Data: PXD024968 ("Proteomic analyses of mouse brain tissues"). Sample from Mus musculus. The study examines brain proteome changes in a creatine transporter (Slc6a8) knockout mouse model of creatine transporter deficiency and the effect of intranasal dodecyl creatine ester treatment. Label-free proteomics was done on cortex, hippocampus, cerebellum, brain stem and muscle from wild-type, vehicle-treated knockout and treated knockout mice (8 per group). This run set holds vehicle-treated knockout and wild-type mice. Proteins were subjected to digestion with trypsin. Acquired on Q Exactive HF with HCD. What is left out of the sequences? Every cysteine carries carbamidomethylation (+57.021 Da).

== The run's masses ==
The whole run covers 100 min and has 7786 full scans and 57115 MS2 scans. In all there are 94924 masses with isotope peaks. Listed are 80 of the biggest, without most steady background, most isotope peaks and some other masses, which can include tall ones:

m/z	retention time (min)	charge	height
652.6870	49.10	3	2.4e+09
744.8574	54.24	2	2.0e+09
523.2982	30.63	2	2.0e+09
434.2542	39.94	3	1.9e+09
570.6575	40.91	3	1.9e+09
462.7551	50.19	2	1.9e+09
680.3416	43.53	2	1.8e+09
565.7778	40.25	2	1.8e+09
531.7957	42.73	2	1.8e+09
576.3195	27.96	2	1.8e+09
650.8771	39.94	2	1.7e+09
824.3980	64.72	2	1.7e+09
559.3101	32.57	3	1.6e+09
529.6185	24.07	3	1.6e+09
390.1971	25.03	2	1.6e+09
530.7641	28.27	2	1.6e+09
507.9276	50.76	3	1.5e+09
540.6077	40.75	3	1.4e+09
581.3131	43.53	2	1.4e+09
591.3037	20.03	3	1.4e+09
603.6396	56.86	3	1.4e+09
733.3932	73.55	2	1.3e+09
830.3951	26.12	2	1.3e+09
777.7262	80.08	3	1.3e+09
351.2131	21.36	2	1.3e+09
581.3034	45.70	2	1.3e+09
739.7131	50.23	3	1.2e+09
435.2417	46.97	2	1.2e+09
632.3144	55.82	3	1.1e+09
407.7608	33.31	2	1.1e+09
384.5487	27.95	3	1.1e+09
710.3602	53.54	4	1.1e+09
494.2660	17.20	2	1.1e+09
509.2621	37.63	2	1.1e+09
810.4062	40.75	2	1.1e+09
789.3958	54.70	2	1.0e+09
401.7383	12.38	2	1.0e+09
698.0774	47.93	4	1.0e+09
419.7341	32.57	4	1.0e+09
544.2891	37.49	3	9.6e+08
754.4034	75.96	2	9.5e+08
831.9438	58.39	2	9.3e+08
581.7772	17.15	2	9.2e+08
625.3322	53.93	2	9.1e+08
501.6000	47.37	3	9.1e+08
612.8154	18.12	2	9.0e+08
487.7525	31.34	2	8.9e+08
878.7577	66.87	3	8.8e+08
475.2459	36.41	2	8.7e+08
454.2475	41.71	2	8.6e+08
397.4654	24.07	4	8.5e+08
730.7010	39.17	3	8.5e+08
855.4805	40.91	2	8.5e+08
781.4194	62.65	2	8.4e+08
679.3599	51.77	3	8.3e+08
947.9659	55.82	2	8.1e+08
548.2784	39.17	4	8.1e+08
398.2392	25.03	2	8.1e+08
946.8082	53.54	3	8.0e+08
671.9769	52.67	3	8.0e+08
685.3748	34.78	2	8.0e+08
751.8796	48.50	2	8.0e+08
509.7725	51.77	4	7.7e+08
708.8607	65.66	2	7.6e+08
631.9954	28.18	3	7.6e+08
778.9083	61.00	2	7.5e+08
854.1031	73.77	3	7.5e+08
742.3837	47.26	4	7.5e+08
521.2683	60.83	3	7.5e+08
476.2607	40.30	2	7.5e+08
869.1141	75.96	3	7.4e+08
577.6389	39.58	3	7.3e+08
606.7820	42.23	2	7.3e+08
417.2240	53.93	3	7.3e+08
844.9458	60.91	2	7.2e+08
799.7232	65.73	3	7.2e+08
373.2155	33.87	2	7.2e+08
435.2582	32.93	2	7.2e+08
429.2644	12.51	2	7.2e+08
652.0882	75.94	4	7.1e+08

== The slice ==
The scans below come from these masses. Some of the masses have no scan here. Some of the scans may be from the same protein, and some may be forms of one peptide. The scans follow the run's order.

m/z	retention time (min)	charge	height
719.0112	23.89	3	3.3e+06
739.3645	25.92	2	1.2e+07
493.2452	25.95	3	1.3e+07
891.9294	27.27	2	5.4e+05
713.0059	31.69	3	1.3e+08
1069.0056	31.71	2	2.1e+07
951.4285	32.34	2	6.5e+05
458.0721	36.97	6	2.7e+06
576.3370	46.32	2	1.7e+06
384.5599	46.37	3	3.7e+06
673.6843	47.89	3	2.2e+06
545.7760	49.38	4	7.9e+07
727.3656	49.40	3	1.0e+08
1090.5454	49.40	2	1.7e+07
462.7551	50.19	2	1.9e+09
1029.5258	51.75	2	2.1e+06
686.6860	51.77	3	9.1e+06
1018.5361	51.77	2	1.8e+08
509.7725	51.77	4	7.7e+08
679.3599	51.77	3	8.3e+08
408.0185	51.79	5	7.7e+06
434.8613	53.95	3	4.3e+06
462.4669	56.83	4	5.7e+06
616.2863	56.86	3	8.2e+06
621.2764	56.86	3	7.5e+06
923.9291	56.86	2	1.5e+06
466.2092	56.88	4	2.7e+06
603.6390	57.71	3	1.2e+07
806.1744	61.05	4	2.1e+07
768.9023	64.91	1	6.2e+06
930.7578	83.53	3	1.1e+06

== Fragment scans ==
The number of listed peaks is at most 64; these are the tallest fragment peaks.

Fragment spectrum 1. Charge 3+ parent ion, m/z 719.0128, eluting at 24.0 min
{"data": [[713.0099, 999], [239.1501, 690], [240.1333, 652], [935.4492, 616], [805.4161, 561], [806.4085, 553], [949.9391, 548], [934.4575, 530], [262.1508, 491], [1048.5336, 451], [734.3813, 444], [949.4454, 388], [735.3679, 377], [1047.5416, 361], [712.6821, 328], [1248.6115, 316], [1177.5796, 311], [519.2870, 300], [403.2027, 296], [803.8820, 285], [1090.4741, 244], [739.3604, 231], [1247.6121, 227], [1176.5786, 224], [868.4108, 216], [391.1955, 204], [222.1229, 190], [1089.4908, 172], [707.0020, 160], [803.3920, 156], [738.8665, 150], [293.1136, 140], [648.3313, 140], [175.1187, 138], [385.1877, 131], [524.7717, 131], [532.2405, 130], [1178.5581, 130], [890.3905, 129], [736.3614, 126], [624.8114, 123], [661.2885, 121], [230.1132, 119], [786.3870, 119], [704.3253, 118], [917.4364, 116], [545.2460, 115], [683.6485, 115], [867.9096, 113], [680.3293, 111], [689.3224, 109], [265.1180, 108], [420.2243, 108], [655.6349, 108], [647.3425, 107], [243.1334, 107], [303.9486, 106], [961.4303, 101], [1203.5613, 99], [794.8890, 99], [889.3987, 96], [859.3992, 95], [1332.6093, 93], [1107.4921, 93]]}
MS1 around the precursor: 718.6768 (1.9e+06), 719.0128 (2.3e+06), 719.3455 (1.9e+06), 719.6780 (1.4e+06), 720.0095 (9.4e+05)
Explained peaks: 175.1187 [y1+], 262.1508 [y2+], 391.1955 [y3+], 519.2870 [y4+], 647.3425 [y5+], 734.3813 [y6+], 805.4161 [y7+], 934.4575 [y8+], 1047.5416 [y9+], 1176.5786 [y10+], 1247.6121 [y11+], 738.8665 [y13++], 803.3920 [y14++], 867.9096 [y15++], 949.4454 [y16++], 420.2243 [b3+], 1107.4921 [b9+], 917.4364 [y8-NH3+], 859.3992 [y15-NH3++], 239.1501 [b2-H2O+], 240.1333 [b2-NH3+], 403.2027 [b3-NH3+], 532.2405 [b4-NH3+], 661.2885 [b5-NH3+], 889.3987 [b7-H2O+], 890.3905 [b7-NH3+], 961.4303 [b8-NH3+], 1089.4908 [b9-H2O+], 1090.4741 [b9-NH3+], 545.2460 [b9-H2O++], 1203.5613 [b10-NH3+], 712.6821 [precursor-H2O+++], 713.0099 [precursor-NH3+++], 230.1132 [int TQ], 243.1334 [int EL], 265.1180 [int YE-CO], 293.1136 [int YE], 868.4108 [y15++ isotope], 949.9391 [y16++ isotope], 1177.5796 [y10+ isotope], 1248.6115 [y11+ isotope]
Top hit: QKYEETQAELEASQKESR picked at isotope +1, tentative or QKYEETQAELEASQ(deam)KESR, tentative

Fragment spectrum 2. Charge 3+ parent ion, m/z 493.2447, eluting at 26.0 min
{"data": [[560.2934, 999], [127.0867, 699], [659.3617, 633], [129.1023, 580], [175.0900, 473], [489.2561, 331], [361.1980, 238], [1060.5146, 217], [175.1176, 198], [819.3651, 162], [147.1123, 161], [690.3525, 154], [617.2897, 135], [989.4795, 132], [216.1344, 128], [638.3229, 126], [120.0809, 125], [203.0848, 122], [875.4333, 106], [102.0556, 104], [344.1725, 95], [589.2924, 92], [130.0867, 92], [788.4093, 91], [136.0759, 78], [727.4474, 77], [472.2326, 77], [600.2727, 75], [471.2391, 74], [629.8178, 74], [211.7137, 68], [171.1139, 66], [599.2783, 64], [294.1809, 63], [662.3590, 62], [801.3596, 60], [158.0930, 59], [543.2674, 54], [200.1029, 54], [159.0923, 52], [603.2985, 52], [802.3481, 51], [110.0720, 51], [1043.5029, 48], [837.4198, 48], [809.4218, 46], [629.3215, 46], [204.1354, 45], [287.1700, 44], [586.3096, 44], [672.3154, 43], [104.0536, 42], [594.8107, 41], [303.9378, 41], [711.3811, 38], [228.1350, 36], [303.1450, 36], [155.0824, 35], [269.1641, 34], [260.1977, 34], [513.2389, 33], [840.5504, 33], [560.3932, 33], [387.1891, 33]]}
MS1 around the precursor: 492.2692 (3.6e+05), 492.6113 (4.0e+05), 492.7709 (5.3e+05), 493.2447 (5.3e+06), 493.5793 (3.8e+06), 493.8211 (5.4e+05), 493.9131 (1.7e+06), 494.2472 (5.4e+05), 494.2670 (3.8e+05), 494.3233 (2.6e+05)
Explained peaks: 175.1176 [y1+], 361.1980 [y2+], 560.2934 [y4+], 659.3617 [y5+], 788.4093 [y6+], 875.4333 [y7+], 1060.5146 [y9+], 594.8107 [y10++], 638.3229 [y11++], 203.0848 [b2+], 489.2561 [b5+], 603.2985 [b6+], 819.3651 [b8+], 989.4795 [b10+], 158.0930 [y1-NH3+], 344.1725 [y2-NH3+], 472.2326 [y3-NH3+], 543.2674 [y4-NH3+], 1043.5029 [y9-NH3+], 629.3215 [y11-H2O++], 629.8178 [y11-NH3++], 471.2391 [b5-H2O+], 672.3154 [b7-H2O+], 801.3596 [b8-H2O+], 802.3481 [b8-NH3+], 175.0900 [a2+], 171.1139 [int VA], 200.1029 [int AQ], 216.1344 [int SK], 287.1700 [int SKA], 387.1891 [int SEVA], 102.0556 [Imm-E], 104.0536 [Imm-M], 159.0923 [Imm-W]
Top hit: AMSKANSEVAQWR, firm

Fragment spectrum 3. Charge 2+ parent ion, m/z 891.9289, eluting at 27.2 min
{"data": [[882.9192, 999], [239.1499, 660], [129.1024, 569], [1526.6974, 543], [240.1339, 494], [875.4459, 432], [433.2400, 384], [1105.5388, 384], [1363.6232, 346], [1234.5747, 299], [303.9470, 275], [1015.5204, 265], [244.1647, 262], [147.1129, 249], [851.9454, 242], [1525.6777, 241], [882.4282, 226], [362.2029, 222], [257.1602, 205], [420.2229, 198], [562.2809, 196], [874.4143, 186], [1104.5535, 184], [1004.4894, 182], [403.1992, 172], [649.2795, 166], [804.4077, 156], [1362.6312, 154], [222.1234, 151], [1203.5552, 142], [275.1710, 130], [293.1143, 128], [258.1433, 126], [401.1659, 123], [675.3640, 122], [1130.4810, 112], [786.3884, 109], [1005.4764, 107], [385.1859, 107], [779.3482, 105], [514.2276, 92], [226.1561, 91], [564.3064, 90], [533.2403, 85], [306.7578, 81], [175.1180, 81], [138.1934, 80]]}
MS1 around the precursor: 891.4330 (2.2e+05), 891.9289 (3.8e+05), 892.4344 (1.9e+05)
Explained peaks: 147.1129 [y1+], 275.1710 [y2+], 362.2029 [y3+], 433.2400 [y4+], 562.2809 [y5+], 675.3640 [y6+], 804.4077 [y7+], 875.4459 [y8+], 1004.4894 [y9+], 1105.5388 [y10+], 1234.5747 [y11+], 1363.6232 [y12+], 1526.6974 [y13+], 257.1602 [b2+], 420.2229 [b3+], 779.3482 [b6+], 129.1024 [y1-H2O+], 258.1433 [y2-NH3+], 786.3884 [y7-H2O+], 239.1499 [b2-H2O+], 240.1339 [b2-NH3+], 403.1992 [b3-NH3+], 1203.5552 [b10-H2O+], 882.9192 [precursor-H2O++], 293.1143 [int YE]
Top hit: QKYEETQ(deam)AELEASQK, good or QKYEETQAELEASQK picked at isotope +1, speculative
A deamidated peptide is hard to tell from a heavier isotope of the unmodified one.

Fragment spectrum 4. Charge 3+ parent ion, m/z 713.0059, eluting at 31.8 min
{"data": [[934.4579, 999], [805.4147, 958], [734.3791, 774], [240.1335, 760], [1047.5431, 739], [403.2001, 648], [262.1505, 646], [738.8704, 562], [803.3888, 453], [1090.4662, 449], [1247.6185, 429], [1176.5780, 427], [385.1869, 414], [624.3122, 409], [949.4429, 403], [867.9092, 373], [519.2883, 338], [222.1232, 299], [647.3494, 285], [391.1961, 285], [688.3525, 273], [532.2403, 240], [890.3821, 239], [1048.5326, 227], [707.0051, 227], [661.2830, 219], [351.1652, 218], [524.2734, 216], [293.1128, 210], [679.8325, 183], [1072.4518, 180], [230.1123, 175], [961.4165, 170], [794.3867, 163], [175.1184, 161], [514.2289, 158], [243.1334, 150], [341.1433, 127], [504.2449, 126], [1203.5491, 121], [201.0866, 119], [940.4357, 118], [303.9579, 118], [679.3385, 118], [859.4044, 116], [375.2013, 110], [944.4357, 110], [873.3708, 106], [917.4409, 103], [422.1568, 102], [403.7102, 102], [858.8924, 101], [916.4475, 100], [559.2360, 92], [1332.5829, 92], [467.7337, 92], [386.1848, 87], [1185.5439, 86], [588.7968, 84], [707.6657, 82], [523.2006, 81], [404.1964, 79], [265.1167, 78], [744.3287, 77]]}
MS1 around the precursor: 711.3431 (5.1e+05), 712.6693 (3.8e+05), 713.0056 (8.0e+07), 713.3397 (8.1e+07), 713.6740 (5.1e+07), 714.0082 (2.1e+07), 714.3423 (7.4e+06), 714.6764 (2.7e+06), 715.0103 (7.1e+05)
Explained peaks: 175.1184 [y1+], 262.1505 [y2+], 391.1961 [y3+], 519.2883 [y4+], 647.3494 [y5+], 734.3791 [y6+], 805.4147 [y7+], 934.4579 [y8+], 467.7337 [y8++], 1047.5431 [y9+], 524.2734 [y9++], 1176.5780 [y10+], 588.7968 [y10++], 1247.6185 [y11+], 624.3122 [y11++], 688.3525 [y12++], 738.8704 [y13++], 803.3888 [y14++], 867.9092 [y15++], 949.4429 [y16++], 240.1335 [b2+], 403.2001 [b3+], 532.2403 [b4+], 661.2830 [b5+], 890.3821 [b7+], 961.4165 [b8+], 1090.4662 [b9+], 1203.5491 [b10+], 1332.5829 [b11+], 916.4475 [y8-H2O+], 917.4409 [y8-NH3+], 679.3385 [y12-H2O++], 679.8325 [y12-NH3++], 794.3867 [y14-H2O++], 858.8924 [y15-H2O++], 859.4044 [y15-NH3++], 940.4357 [y16-H2O++], 222.1232 [b2-H2O+], 385.1869 [b3-H2O+], 514.2289 [b4-H2O+], 744.3287 [b6-H2O+], 873.3708 [b7-NH3+], 1072.4518 [b9-H2O+], 1185.5439 [b10-H2O+], 375.2013 [a3+], 504.2449 [a4+], 707.0051 [precursor-H2O+++], 201.0866 [int AE], 230.1123 [int TQ], 243.1334 [int EL], 265.1167 [int YE-CO], 293.1128 [int YE], 422.1568 [int YEE], 523.2006 [int YEET]
Top hit: (pyro)-QKYEETQAELEASQKESR, firm

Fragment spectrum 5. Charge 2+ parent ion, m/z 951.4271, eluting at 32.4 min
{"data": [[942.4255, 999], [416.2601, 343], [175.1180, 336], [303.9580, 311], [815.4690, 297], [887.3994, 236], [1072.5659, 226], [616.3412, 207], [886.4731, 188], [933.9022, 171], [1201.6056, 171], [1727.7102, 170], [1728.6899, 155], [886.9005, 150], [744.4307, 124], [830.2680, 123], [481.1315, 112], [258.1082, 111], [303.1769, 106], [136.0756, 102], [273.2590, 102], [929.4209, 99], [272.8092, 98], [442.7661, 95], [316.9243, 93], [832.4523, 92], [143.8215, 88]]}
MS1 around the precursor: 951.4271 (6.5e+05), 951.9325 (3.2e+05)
Explained peaks: 175.1180 [y1+], 303.1769 [y2+], 416.2601 [y3+], 616.3412 [y5+], 744.4307 [y6+], 815.4690 [y7+], 1072.5659 [y9+], 1201.6056 [y10+], 886.9005 [y14++], 258.1082 [b2+], 830.2680 [b6+], 1727.7102 [b14+], 942.4255 [precursor-H2O++], 136.0756 [Imm-Y], 887.3994 [y14++ isotope]
Top hit: EQYEEEQEAKAELQR and a sodium ion in place of a proton (+21.982 Da), position not fixed by the fragments, good

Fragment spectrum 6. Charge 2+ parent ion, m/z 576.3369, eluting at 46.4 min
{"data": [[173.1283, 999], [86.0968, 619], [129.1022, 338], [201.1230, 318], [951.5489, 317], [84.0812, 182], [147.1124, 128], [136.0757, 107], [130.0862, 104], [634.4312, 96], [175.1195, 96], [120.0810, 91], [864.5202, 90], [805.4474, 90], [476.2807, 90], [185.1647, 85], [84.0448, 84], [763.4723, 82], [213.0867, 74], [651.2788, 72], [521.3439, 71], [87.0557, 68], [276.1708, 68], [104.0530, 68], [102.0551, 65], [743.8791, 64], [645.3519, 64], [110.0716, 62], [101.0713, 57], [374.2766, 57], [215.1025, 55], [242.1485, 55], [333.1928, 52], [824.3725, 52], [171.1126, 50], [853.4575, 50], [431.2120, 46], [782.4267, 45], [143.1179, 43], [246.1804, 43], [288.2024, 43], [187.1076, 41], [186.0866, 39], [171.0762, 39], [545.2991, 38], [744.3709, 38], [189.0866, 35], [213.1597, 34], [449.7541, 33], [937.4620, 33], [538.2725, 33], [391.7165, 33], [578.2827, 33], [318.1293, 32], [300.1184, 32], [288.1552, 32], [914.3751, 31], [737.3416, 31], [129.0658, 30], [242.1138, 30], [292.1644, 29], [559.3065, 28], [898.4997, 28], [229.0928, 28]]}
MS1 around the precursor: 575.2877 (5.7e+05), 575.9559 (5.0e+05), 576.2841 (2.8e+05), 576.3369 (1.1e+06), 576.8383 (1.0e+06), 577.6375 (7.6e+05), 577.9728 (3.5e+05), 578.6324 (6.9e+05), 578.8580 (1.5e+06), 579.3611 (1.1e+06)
Explained peaks: 147.1124 [y1+], 246.1804 [y2+], 374.2766 [y3+], 521.3439 [y4+], 634.4312 [y5+], 763.4723 [y6+], 864.5202 [y7+], 951.5489 [y8+], 476.2807 [y8++], 201.1230 [b2+], 288.1552 [b3+], 129.1022 [y1-H2O+], 130.0862 [y1-NH3+], 173.1283 [a2+], 171.0762 [int ST-H2O], 189.0866 [int ST], 276.1708 [int FK], 300.1184 [int STE-H2O], 318.1293 [int STE], 431.2120 [int LSTE], 84.0448 [Imm-E-H2O], 84.0812 [Imm-K-NH3], 86.0968 [Imm-L/I], 102.0551 [Imm-E], 120.0810 [Imm-F]
Top hit: SLSTELFKVK, firm

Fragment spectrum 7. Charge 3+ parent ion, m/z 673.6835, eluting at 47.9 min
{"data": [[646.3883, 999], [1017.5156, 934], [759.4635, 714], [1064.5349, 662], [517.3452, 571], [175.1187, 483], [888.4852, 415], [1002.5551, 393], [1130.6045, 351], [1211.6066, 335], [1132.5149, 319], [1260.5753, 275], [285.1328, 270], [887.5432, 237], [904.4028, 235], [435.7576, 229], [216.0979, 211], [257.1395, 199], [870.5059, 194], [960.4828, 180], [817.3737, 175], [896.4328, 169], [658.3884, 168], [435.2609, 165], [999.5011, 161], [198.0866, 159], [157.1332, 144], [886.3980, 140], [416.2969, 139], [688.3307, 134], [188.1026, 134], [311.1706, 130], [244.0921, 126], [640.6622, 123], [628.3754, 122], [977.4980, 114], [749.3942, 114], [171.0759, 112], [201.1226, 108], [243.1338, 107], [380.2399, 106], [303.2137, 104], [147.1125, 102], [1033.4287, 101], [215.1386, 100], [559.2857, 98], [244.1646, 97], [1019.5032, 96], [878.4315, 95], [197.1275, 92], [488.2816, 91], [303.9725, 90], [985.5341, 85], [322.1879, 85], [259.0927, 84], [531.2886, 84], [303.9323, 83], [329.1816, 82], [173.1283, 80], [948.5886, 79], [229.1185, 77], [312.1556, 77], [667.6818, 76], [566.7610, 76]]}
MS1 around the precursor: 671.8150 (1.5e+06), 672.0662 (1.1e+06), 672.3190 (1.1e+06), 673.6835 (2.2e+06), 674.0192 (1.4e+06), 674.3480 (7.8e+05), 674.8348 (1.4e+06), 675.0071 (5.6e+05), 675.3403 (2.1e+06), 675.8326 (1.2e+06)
Explained peaks: 175.1187 [y1+], 303.2137 [y2+], 416.2969 [y3+], 517.3452 [y4+], 646.3883 [y5+], 759.4635 [y6+], 380.2399 [y6++], 1002.5551 [y8+], 896.4328 [y15++], 960.4828 [y16++], 640.6622 [y16+++], 559.2857 [b5+], 688.3307 [b6+], 817.3737 [b7+], 904.4028 [b8+], 1132.5149 [b10+], 566.7610 [b10++], 1260.5753 [b11+], 628.3754 [y5-H2O+], 870.5059 [y7-NH3+], 435.2609 [y7-H2O++], 435.7576 [y7-NH3++], 985.5341 [y8-NH3+], 886.3980 [b8-H2O+], 531.2886 [a5+], 667.6818 [precursor-H2O+++], 173.1283 [int SL-CO], 197.1275 [int TL-H2O], 201.1226 [int SL], 215.1386 [int TL], 216.0979 [int DQ-CO], 229.1185 [int LD], 243.1338 [int LE], 244.0921 [int DQ], 259.0927 [int EE]
Top hit: VKN(-nh3)AYEESLDQLETLKR, fair

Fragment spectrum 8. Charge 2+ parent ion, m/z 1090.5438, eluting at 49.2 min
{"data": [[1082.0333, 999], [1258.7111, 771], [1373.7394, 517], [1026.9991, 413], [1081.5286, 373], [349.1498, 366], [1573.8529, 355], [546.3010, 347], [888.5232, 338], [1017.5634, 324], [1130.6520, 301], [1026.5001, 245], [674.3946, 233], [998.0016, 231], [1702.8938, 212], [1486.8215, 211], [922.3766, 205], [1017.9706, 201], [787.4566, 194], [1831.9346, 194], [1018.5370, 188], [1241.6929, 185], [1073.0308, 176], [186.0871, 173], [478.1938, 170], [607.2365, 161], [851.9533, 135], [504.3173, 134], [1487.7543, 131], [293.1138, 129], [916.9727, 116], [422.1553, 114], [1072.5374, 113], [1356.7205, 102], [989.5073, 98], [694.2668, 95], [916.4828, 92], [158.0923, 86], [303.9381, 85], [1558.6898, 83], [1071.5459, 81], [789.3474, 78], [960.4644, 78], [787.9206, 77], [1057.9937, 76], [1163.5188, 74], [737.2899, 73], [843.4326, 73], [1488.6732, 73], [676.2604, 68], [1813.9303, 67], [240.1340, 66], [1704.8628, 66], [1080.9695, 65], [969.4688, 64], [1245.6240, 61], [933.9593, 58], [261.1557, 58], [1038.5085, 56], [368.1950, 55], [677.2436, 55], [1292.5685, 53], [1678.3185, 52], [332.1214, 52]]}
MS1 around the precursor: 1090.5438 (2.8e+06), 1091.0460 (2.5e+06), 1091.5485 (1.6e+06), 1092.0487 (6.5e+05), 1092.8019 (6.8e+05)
Explained peaks: 261.1557 [y2+], 546.3010 [y4+], 674.3946 [y5+], 888.5232 [y7+], 1017.5634 [y8+], 1130.6520 [y9+], 1258.7111 [y10+], 1373.7394 [y11+], 1486.8215 [y12+], 1573.8529 [y13+], 1702.8938 [y14+], 851.9533 [y14++], 1831.9346 [y15+], 916.4828 [y15++], 998.0016 [y16++], 186.0871 [b2+], 349.1498 [b3+], 478.1938 [b4+], 607.2365 [b5+], 694.2668 [b6+], 922.3766 [b8+], 1163.5188 [b10+], 1292.5685 [b11+], 960.4644 [b16++], 1241.6929 [y10-NH3+], 1356.7205 [y11-NH3+], 843.4326 [y14-NH3++], 1813.9303 [y15-H2O+], 332.1214 [b3-NH3+], 676.2604 [b6-H2O+], 677.2436 [b6-NH3+], 789.3474 [b7-H2O+], 1488.6732 [b13-H2O+], 158.0923 [a2+], 1081.5286 [precursor-H2O++], 1082.0333 [precursor-NH3++], 293.1138 [int YE], 422.1553 [int YEE]
Top hit: NAYEESLDQLETLKRENK, firm

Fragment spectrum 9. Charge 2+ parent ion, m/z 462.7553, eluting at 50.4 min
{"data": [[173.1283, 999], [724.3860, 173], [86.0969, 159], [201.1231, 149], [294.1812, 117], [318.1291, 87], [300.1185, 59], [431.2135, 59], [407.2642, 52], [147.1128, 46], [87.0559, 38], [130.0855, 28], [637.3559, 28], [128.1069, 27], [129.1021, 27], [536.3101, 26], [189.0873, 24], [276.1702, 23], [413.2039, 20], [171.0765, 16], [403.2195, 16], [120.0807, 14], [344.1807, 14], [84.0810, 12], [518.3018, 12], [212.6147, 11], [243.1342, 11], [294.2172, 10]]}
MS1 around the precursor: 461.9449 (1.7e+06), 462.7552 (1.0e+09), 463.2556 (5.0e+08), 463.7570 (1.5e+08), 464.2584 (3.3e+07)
Explained peaks: 147.1128 [y1+], 294.1812 [y2+], 407.2642 [y3+], 536.3101 [y4+], 637.3559 [y5+], 724.3860 [y6+], 201.1231 [b2+], 129.1021 [y1-H2O+], 130.0855 [y1-NH3+], 276.1702 [y2-H2O+], 518.3018 [y4-H2O+], 173.1283 [a2+], 171.0765 [int ST-H2O], 189.0873 [int ST], 243.1342 [int EL], 300.1185 [int STE-H2O], 318.1291 [int STE], 344.1807 [int TEL], 431.2135 [int LSTE], 84.0810 [Imm-K-NH3], 86.0969 [Imm-L/I], 120.0807 [Imm-F]
Top hit: SLSTELFK, tentative or SLSTEIFK, tentative
Leucine and isoleucine cannot be told apart here.

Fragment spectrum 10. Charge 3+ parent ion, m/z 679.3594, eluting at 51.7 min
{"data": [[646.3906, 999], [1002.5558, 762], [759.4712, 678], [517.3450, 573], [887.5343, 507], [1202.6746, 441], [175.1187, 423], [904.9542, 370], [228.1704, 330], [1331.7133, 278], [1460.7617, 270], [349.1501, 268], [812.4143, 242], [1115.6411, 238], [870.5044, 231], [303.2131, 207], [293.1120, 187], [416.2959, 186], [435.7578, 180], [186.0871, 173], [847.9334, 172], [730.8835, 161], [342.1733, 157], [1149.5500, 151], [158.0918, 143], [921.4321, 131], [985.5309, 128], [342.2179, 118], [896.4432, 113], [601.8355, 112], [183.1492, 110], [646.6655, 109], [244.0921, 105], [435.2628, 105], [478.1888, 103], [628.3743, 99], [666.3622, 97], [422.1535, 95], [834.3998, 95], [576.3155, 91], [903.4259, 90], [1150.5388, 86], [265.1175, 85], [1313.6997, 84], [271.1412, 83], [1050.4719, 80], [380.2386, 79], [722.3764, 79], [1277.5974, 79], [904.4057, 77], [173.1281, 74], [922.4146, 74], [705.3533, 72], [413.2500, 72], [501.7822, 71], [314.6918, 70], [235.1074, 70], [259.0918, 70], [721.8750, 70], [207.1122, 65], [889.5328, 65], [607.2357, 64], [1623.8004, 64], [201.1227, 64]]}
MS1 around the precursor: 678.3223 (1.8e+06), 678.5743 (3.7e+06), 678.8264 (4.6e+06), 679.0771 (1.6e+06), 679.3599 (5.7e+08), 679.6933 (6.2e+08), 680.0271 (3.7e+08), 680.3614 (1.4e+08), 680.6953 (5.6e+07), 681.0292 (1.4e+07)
Explained peaks: 175.1187 [y1+], 303.2131 [y2+], 416.2959 [y3+], 517.3450 [y4+], 646.3906 [y5+], 759.4712 [y6+], 380.2386 [y6++], 887.5343 [y7+], 1002.5558 [y8+], 501.7822 [y8++], 1115.6411 [y9+], 1202.6746 [y10+], 601.8355 [y10++], 1331.7133 [y11+], 666.3622 [y11++], 1460.7617 [y12+], 730.8835 [y12++], 812.4143 [y13++], 847.9334 [y14++], 904.9542 [y15++], 228.1704 [b2+], 342.2179 [b3+], 413.2500 [b4+], 576.3155 [b5+], 705.3533 [b6+], 834.3998 [b7+], 921.4321 [b8+], 1149.5500 [b10+], 1277.5974 [b11+], 158.0918 [y1-NH3+], 628.3743 [y5-H2O+], 314.6918 [y5-H2O++], 870.5044 [y7-NH3+], 435.2628 [y7-H2O++], 435.7578 [y7-NH3++], 985.5309 [y8-NH3+], 1313.6997 [y11-H2O+], 721.8750 [y12-H2O++], 722.3764 [y12-NH3++], 896.4432 [y15-NH3++], 903.4259 [b8-H2O+], 904.4057 [b8-NH3+], 173.1281 [int SL-CO], 186.0871 [int NA], 201.1227 [int SL], 207.1122 [int AY-CO], 235.1074 [int AY], 244.0921 [int DQ], 259.0918 [int EE], 265.1175 [int YE-CO], 293.1120 [int YE], 349.1501 [int NAY], 422.1535 [int YEE]
Top hit: VKNAYEESLDQLETLKR, firm

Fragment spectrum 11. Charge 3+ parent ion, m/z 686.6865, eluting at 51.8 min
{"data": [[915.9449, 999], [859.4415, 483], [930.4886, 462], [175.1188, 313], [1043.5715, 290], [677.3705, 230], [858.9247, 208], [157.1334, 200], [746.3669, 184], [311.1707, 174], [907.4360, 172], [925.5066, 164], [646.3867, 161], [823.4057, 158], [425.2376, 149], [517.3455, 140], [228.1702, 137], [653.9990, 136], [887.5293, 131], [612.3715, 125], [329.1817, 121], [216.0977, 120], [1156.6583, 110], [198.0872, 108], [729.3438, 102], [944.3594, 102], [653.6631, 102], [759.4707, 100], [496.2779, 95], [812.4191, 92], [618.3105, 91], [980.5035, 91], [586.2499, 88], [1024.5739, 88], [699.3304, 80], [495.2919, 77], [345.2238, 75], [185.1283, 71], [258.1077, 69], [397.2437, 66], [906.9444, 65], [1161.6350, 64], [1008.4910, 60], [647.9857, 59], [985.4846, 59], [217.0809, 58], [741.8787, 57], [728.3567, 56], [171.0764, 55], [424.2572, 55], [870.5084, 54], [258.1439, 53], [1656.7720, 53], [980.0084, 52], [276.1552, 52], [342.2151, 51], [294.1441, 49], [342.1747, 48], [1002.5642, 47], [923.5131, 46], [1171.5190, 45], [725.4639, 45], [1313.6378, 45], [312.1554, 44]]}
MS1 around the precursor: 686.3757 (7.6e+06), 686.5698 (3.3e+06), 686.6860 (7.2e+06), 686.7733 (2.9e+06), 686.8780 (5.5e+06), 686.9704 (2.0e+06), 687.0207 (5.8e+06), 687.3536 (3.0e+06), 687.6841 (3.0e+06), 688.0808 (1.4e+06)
Compared with scan 10, the neutral mass is about 21.98 Da heavier. Shared peaks include scan 10's b2+, b3+, y1+, y4+, y5+, y6+, y7+ and y8+. Shifted by that mass, divided by the ion's charge: scan 10's b10+ to 1171.5190, y12++ to 741.8787, y13++ to 823.4057, y14++ to 858.9247, y15++ to 915.9449.
Explained peaks: 175.1188 [y1+], 517.3455 [y4+], 646.3867 [y5+], 759.4707 [y6+], 887.5293 [y7+], 1002.5642 [y8+], 741.8787 [y12++], 823.4057 [y13++], 858.9247 [y14++], 915.9449 [y15++], 653.6631 [y16+++], 228.1702 [b2+], 342.2151 [b3+], 1171.5190 [b10+], 870.5084 [y7-NH3+], 906.9444 [y15-H2O++], 907.4360 [y15-NH3++], 653.9990 [y16+++ isotope]
Top hit: VKNAYEESLDQLETLKR with a sodium ion in place of a proton (+21.982 Da); the site is not settled, good

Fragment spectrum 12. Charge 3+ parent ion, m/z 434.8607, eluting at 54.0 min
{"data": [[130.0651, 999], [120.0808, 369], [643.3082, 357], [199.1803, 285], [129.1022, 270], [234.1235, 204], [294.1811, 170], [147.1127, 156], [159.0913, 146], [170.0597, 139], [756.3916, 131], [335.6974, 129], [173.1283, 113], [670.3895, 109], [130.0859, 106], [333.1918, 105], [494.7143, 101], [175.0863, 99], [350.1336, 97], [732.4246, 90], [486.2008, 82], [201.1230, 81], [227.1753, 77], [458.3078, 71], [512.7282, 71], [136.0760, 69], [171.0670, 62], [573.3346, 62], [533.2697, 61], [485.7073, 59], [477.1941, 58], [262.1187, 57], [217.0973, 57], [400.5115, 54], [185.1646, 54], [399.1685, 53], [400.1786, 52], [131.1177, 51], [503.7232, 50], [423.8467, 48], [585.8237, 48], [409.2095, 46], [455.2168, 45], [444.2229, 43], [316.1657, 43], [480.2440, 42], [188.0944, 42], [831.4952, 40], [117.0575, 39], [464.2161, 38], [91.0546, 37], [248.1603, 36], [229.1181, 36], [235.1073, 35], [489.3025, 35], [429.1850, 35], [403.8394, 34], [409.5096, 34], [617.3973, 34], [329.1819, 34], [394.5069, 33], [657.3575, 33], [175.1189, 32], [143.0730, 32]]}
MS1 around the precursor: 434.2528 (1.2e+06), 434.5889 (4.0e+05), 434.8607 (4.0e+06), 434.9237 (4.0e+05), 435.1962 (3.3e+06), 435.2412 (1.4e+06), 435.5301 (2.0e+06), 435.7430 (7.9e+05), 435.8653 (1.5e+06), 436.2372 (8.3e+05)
Explained peaks: 147.1127 [y1+], 333.1918 [y2+], 350.1336 [y5++], 262.1187 [b2+], 129.1022 [y1-H2O+], 130.0859 [y1-NH3+], 316.1657 [y2-NH3+], 512.7282 [y8-NH3++], 234.1235 [a2+], 429.1850 [precursor-NH3+++], 120.0808 [Imm-F], 159.0913 [Imm-W]
Top hit: NFDKVLAEWK with an iron(III) ion in place of three protons (+52.911 Da) (unlocalised), tentative

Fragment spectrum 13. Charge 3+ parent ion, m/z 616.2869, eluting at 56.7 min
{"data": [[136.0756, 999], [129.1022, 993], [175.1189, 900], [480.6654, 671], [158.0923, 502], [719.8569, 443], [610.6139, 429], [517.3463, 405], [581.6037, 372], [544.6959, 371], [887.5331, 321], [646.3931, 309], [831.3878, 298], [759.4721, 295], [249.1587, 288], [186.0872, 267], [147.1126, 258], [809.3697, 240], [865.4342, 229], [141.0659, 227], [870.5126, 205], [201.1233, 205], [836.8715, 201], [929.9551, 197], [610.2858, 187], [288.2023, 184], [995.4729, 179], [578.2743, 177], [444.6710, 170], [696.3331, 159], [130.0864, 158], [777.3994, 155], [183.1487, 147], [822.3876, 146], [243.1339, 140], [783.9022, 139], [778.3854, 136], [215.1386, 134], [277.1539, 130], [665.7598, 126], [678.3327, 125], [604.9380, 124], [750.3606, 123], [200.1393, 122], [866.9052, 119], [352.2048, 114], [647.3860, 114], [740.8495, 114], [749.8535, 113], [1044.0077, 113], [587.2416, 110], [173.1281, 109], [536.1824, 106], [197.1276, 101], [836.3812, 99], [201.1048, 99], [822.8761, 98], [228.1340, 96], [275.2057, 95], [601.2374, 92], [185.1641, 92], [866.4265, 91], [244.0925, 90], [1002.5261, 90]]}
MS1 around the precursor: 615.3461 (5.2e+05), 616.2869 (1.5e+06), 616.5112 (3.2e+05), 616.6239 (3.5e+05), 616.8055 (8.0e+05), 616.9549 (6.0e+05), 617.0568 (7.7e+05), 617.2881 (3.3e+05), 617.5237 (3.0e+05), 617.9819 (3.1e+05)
Against scan 10, the neutral mass is about 189.22 Da lighter. Shared peaks include that scan's y1+, y4+, y5+, y6+ and y7+.
Explained peaks: 175.1189 [y1+], 517.3463 [y4+], 646.3931 [y5+], 759.4721 [y6+], 887.5331 [y7+], 749.8535 [y12++], 831.3878 [y13++], 866.9052 [y14++], 578.2743 [y14+++], 186.0872 [b2+], 836.8715 [b14++], 200.1393 [y3-NH3++], 740.8495 [y12-H2O++], 822.3876 [y13-H2O++], 822.8761 [y13-NH3++], 158.0923 [a2+], 610.2858 [precursor-H2O+++], 610.6139 [precursor-NH3+++], 173.1281 [int SL-CO], 197.1276 [int TL-H2O], 201.1233 [int SL], 215.1386 [int TL], 243.1339 [int LE], 244.0925 [int DQ], 136.0756 [Imm-Y], 750.3606 [y12++ isotope]
Top hit: NAYEESLDQLETLKR + a calcium ion in place of two protons (+37.947 Da) (site open), good

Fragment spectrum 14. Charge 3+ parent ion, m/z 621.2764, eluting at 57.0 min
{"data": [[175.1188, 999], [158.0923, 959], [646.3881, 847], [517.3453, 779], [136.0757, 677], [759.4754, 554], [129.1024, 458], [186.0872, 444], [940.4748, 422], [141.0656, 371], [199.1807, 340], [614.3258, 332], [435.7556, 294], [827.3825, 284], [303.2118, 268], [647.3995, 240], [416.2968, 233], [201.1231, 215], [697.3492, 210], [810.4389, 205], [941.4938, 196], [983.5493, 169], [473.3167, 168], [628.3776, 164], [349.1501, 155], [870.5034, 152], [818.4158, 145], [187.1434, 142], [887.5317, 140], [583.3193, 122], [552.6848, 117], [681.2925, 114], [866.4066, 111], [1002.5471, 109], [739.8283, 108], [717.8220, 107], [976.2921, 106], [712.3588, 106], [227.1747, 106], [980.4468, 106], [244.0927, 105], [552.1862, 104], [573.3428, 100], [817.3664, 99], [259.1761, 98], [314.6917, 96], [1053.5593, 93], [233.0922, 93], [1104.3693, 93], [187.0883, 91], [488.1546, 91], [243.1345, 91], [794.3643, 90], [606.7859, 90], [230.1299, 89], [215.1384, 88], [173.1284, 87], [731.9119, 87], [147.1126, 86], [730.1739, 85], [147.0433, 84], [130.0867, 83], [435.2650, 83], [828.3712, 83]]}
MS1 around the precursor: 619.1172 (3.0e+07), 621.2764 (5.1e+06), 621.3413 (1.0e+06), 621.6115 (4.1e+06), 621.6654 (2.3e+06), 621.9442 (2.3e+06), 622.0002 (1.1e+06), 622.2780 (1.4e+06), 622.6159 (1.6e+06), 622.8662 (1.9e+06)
Compared with scan 13, the neutral mass is about 14.97 Da heavier. Shared peaks include that scan's b2+, y1+, y4+, y5+, y6+ and y7+.
Explained peaks: 175.1188 [y1+], 303.2118 [y2+], 416.2968 [y3+], 517.3453 [y4+], 259.1761 [y4++], 646.3881 [y5+], 759.4754 [y6+], 887.5317 [y7+], 186.0872 [b2+], 349.1501 [b3+], 628.3776 [y5-H2O+], 314.6917 [y5-H2O++], 870.5034 [y7-NH3+], 435.2650 [y7-H2O++], 435.7556 [y7-NH3++], 158.0923 [a2+], 173.1284 [int SL-CO], 187.1434 [int TL-CO], 201.1231 [int SL], 215.1384 [int TL], 243.1345 [int LE], 244.0927 [int DQ], 136.0757 [Imm-Y], 187.0883 [b2+ isotope]
Top hit: NAYEESLDQLETLKR plus an iron(III) ion in place of three protons (+52.911 Da), site not determined, good

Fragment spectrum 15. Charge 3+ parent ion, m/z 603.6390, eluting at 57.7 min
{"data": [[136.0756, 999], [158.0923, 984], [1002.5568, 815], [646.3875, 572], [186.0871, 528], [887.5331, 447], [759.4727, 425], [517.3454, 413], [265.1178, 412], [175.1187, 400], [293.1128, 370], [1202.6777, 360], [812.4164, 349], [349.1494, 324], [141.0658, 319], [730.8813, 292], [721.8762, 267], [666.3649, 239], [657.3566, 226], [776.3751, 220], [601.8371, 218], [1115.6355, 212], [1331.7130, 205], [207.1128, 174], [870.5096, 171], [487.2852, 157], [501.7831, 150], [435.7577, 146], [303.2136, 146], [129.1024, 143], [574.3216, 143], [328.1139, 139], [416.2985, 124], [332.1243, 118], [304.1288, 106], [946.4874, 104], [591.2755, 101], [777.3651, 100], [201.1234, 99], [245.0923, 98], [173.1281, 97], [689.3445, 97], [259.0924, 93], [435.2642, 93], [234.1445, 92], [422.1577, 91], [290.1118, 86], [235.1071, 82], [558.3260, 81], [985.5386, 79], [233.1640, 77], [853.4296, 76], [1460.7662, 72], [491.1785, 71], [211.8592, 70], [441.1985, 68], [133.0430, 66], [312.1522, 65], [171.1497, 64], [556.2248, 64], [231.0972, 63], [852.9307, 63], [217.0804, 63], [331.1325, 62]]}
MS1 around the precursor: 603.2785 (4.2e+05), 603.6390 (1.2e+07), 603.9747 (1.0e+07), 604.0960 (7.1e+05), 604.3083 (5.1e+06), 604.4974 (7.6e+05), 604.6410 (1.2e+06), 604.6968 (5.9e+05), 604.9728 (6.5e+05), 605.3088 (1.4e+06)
Compared with scan 13, the neutral mass is about 37.94 Da lighter. The peaks in common include scan 13's b2+, y1+, y4+, y5+, y6+ and y7+. Moved by the same mass, divided by the ion's charge: that scan's y12++ to 730.8813, y13++ to 812.4164.
Explained peaks: 175.1187 [y1+], 303.2136 [y2+], 416.2985 [y3+], 517.3454 [y4+], 646.3875 [y5+], 759.4727 [y6+], 887.5331 [y7+], 1002.5568 [y8+], 501.7831 [y8++], 1115.6355 [y9+], 558.3260 [y9++], 1202.6777 [y10+], 601.8371 [y10++], 1331.7130 [y11+], 666.3649 [y11++], 1460.7662 [y12+], 730.8813 [y12++], 812.4164 [y13++], 186.0871 [b2+], 349.1494 [b3+], 870.5096 [y7-NH3+], 435.2642 [y7-H2O++], 435.7577 [y7-NH3++], 985.5386 [y8-NH3+], 657.3566 [y11-H2O++], 721.8762 [y12-H2O++], 332.1243 [b3-NH3+], 158.0923 [a2+], 173.1281 [int SL-CO], 201.1234 [int SL], 207.1128 [int AY-CO], 217.0804 [int ES], 231.0972 [int ET], 235.1071 [int AY], 259.0924 [int EE], 265.1178 [int YE-CO], 293.1128 [int YE], 422.1577 [int YEE], 136.0756 [Imm-Y]
Top hit: NAYEESLDQLETLKR, firm

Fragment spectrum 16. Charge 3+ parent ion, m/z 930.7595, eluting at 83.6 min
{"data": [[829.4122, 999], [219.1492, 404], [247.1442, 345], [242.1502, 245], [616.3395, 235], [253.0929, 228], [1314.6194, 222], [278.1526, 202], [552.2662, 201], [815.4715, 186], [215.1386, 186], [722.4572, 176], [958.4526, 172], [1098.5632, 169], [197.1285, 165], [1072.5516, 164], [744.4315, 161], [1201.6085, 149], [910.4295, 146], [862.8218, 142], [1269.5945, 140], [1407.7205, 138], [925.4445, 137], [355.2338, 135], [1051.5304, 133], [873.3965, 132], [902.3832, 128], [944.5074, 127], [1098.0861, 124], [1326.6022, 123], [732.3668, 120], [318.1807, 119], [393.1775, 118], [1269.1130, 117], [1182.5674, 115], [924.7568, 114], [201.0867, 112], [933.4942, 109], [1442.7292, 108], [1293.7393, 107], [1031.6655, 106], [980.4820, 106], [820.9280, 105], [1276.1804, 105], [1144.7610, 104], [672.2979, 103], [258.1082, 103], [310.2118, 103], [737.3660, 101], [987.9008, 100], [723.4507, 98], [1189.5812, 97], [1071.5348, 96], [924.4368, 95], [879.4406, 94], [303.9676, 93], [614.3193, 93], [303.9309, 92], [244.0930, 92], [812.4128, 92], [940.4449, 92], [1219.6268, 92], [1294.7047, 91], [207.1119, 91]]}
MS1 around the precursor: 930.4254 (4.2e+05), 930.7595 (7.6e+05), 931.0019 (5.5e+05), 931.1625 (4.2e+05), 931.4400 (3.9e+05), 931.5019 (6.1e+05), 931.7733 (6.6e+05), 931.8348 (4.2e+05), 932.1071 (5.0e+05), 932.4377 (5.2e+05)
Explained peaks: 616.3395 [y5+], 744.4315 [y6+], 815.4715 [y7+], 944.5074 [y8+], 1201.6085 [y10+], 1189.5812 [y19++], 1269.5945 [y20++], 253.0929 [b2+], 910.4295 [b7+], 924.7568 [precursor-H2O+++]
Top hit: HDCDLLREQ(deam)YEEEQEAKAELQR, speculative or HDCDLLREQYEEEQEAKAELQR picked at isotope +1, speculative or HDCDLLREQYEEEQ(deam)EAKAELQR, speculative

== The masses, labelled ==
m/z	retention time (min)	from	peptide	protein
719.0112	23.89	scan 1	QKYEETQAELEASQKESR picked at isotope +1 (modification uncertain)	Myh4
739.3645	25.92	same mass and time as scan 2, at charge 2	AMSKANSEVAQWR	Myh4 (or a close relative)
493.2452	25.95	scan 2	AMSKANSEVAQWR	Myh4 (or a close relative)
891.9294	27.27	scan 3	QKYEETQ(deam)AELEASQK	Myh4
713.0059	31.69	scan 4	(pyro)-QKYEETQAELEASQKESR	Myh4
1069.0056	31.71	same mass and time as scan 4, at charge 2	(pyro)-QKYEETQAELEASQKESR	Myh4
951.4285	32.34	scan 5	EQYEEEQEAKAELQR and a sodium ion in place of a proton (+21.982 Da), position not fixed by the fragments	Myh4 (or a close relative)
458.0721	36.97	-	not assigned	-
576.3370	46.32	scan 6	SLSTELFKVK	Myh4
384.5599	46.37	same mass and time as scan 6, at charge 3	SLSTELFKVK	Myh4
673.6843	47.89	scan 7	VKN(-nh3)AYEESLDQLETLKR (uncertain)	Myh4, if the peptide is right
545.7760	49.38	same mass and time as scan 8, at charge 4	NAYEESLDQLETLKRENK	Myh4 (or a close relative)
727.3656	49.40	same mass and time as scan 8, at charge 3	NAYEESLDQLETLKRENK	Myh4 (or a close relative)
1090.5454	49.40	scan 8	NAYEESLDQLETLKRENK	Myh4 (or a close relative)
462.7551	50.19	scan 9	SLSTELFK (I or L uncertain)	Myh4 (or a close relative)
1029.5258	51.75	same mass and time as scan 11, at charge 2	VKNAYEESLDQLETLKR + a sodium ion in place of a proton (+21.982 Da) (site open)	Myh4
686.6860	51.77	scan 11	VKNAYEESLDQLETLKR with a sodium ion in place of a proton (+21.982 Da); the site is not settled	Myh4
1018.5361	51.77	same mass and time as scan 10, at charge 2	VKNAYEESLDQLETLKR	Myh4
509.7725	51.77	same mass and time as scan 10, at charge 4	VKNAYEESLDQLETLKR	Myh4
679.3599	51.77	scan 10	VKNAYEESLDQLETLKR	Myh4
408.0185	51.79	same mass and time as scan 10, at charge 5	VKNAYEESLDQLETLKR	Myh4
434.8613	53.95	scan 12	NFDKVLAEWK and an iron(III) ion in place of three protons (+52.911 Da), position not fixed by the fragments (only a guess)	Myh4 (or a close relative), if the peptide is right
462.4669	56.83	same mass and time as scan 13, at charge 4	NAYEESLDQLETLKR and a calcium ion in place of two protons (+37.947 Da), position not fixed by the fragments	Myh4 (or a close relative)
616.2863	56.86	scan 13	NAYEESLDQLETLKR + a calcium ion in place of two protons (+37.947 Da) (site open)	Myh4 (or a close relative)
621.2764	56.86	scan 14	NAYEESLDQLETLKR + an iron(III) ion in place of three protons (+52.911 Da) (site open)	Myh4 (or a close relative)
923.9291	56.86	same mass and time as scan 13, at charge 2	NAYEESLDQLETLKR with a calcium ion in place of two protons (+37.947 Da) (unlocalised)	Myh4 (or a close relative)
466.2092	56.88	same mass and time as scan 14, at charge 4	NAYEESLDQLETLKR plus an iron(III) ion in place of three protons (+52.911 Da), site not determined	Myh4 (or a close relative)
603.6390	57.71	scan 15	NAYEESLDQLETLKR	Myh4 (or a close relative)
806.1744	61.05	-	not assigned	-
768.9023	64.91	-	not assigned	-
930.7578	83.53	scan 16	HDCDLLREQ(deam)YEEEQEAKAELQR (only a guess)	Myh4 (or a close relative), if the peptide is right

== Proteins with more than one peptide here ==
- Scans 1, 2, 3, 4, 5, 6, 8, 9, 10, 11, 13, 14 and 15: 9 peptides of Myosin-4 (Myh4, Q5SX39). These scans cover residues 1349-1376 and 1462-1507 of its 1939 residues. 5 of the peptides could also come from a close relative. Scans 7, 12 and 16 may belong here too.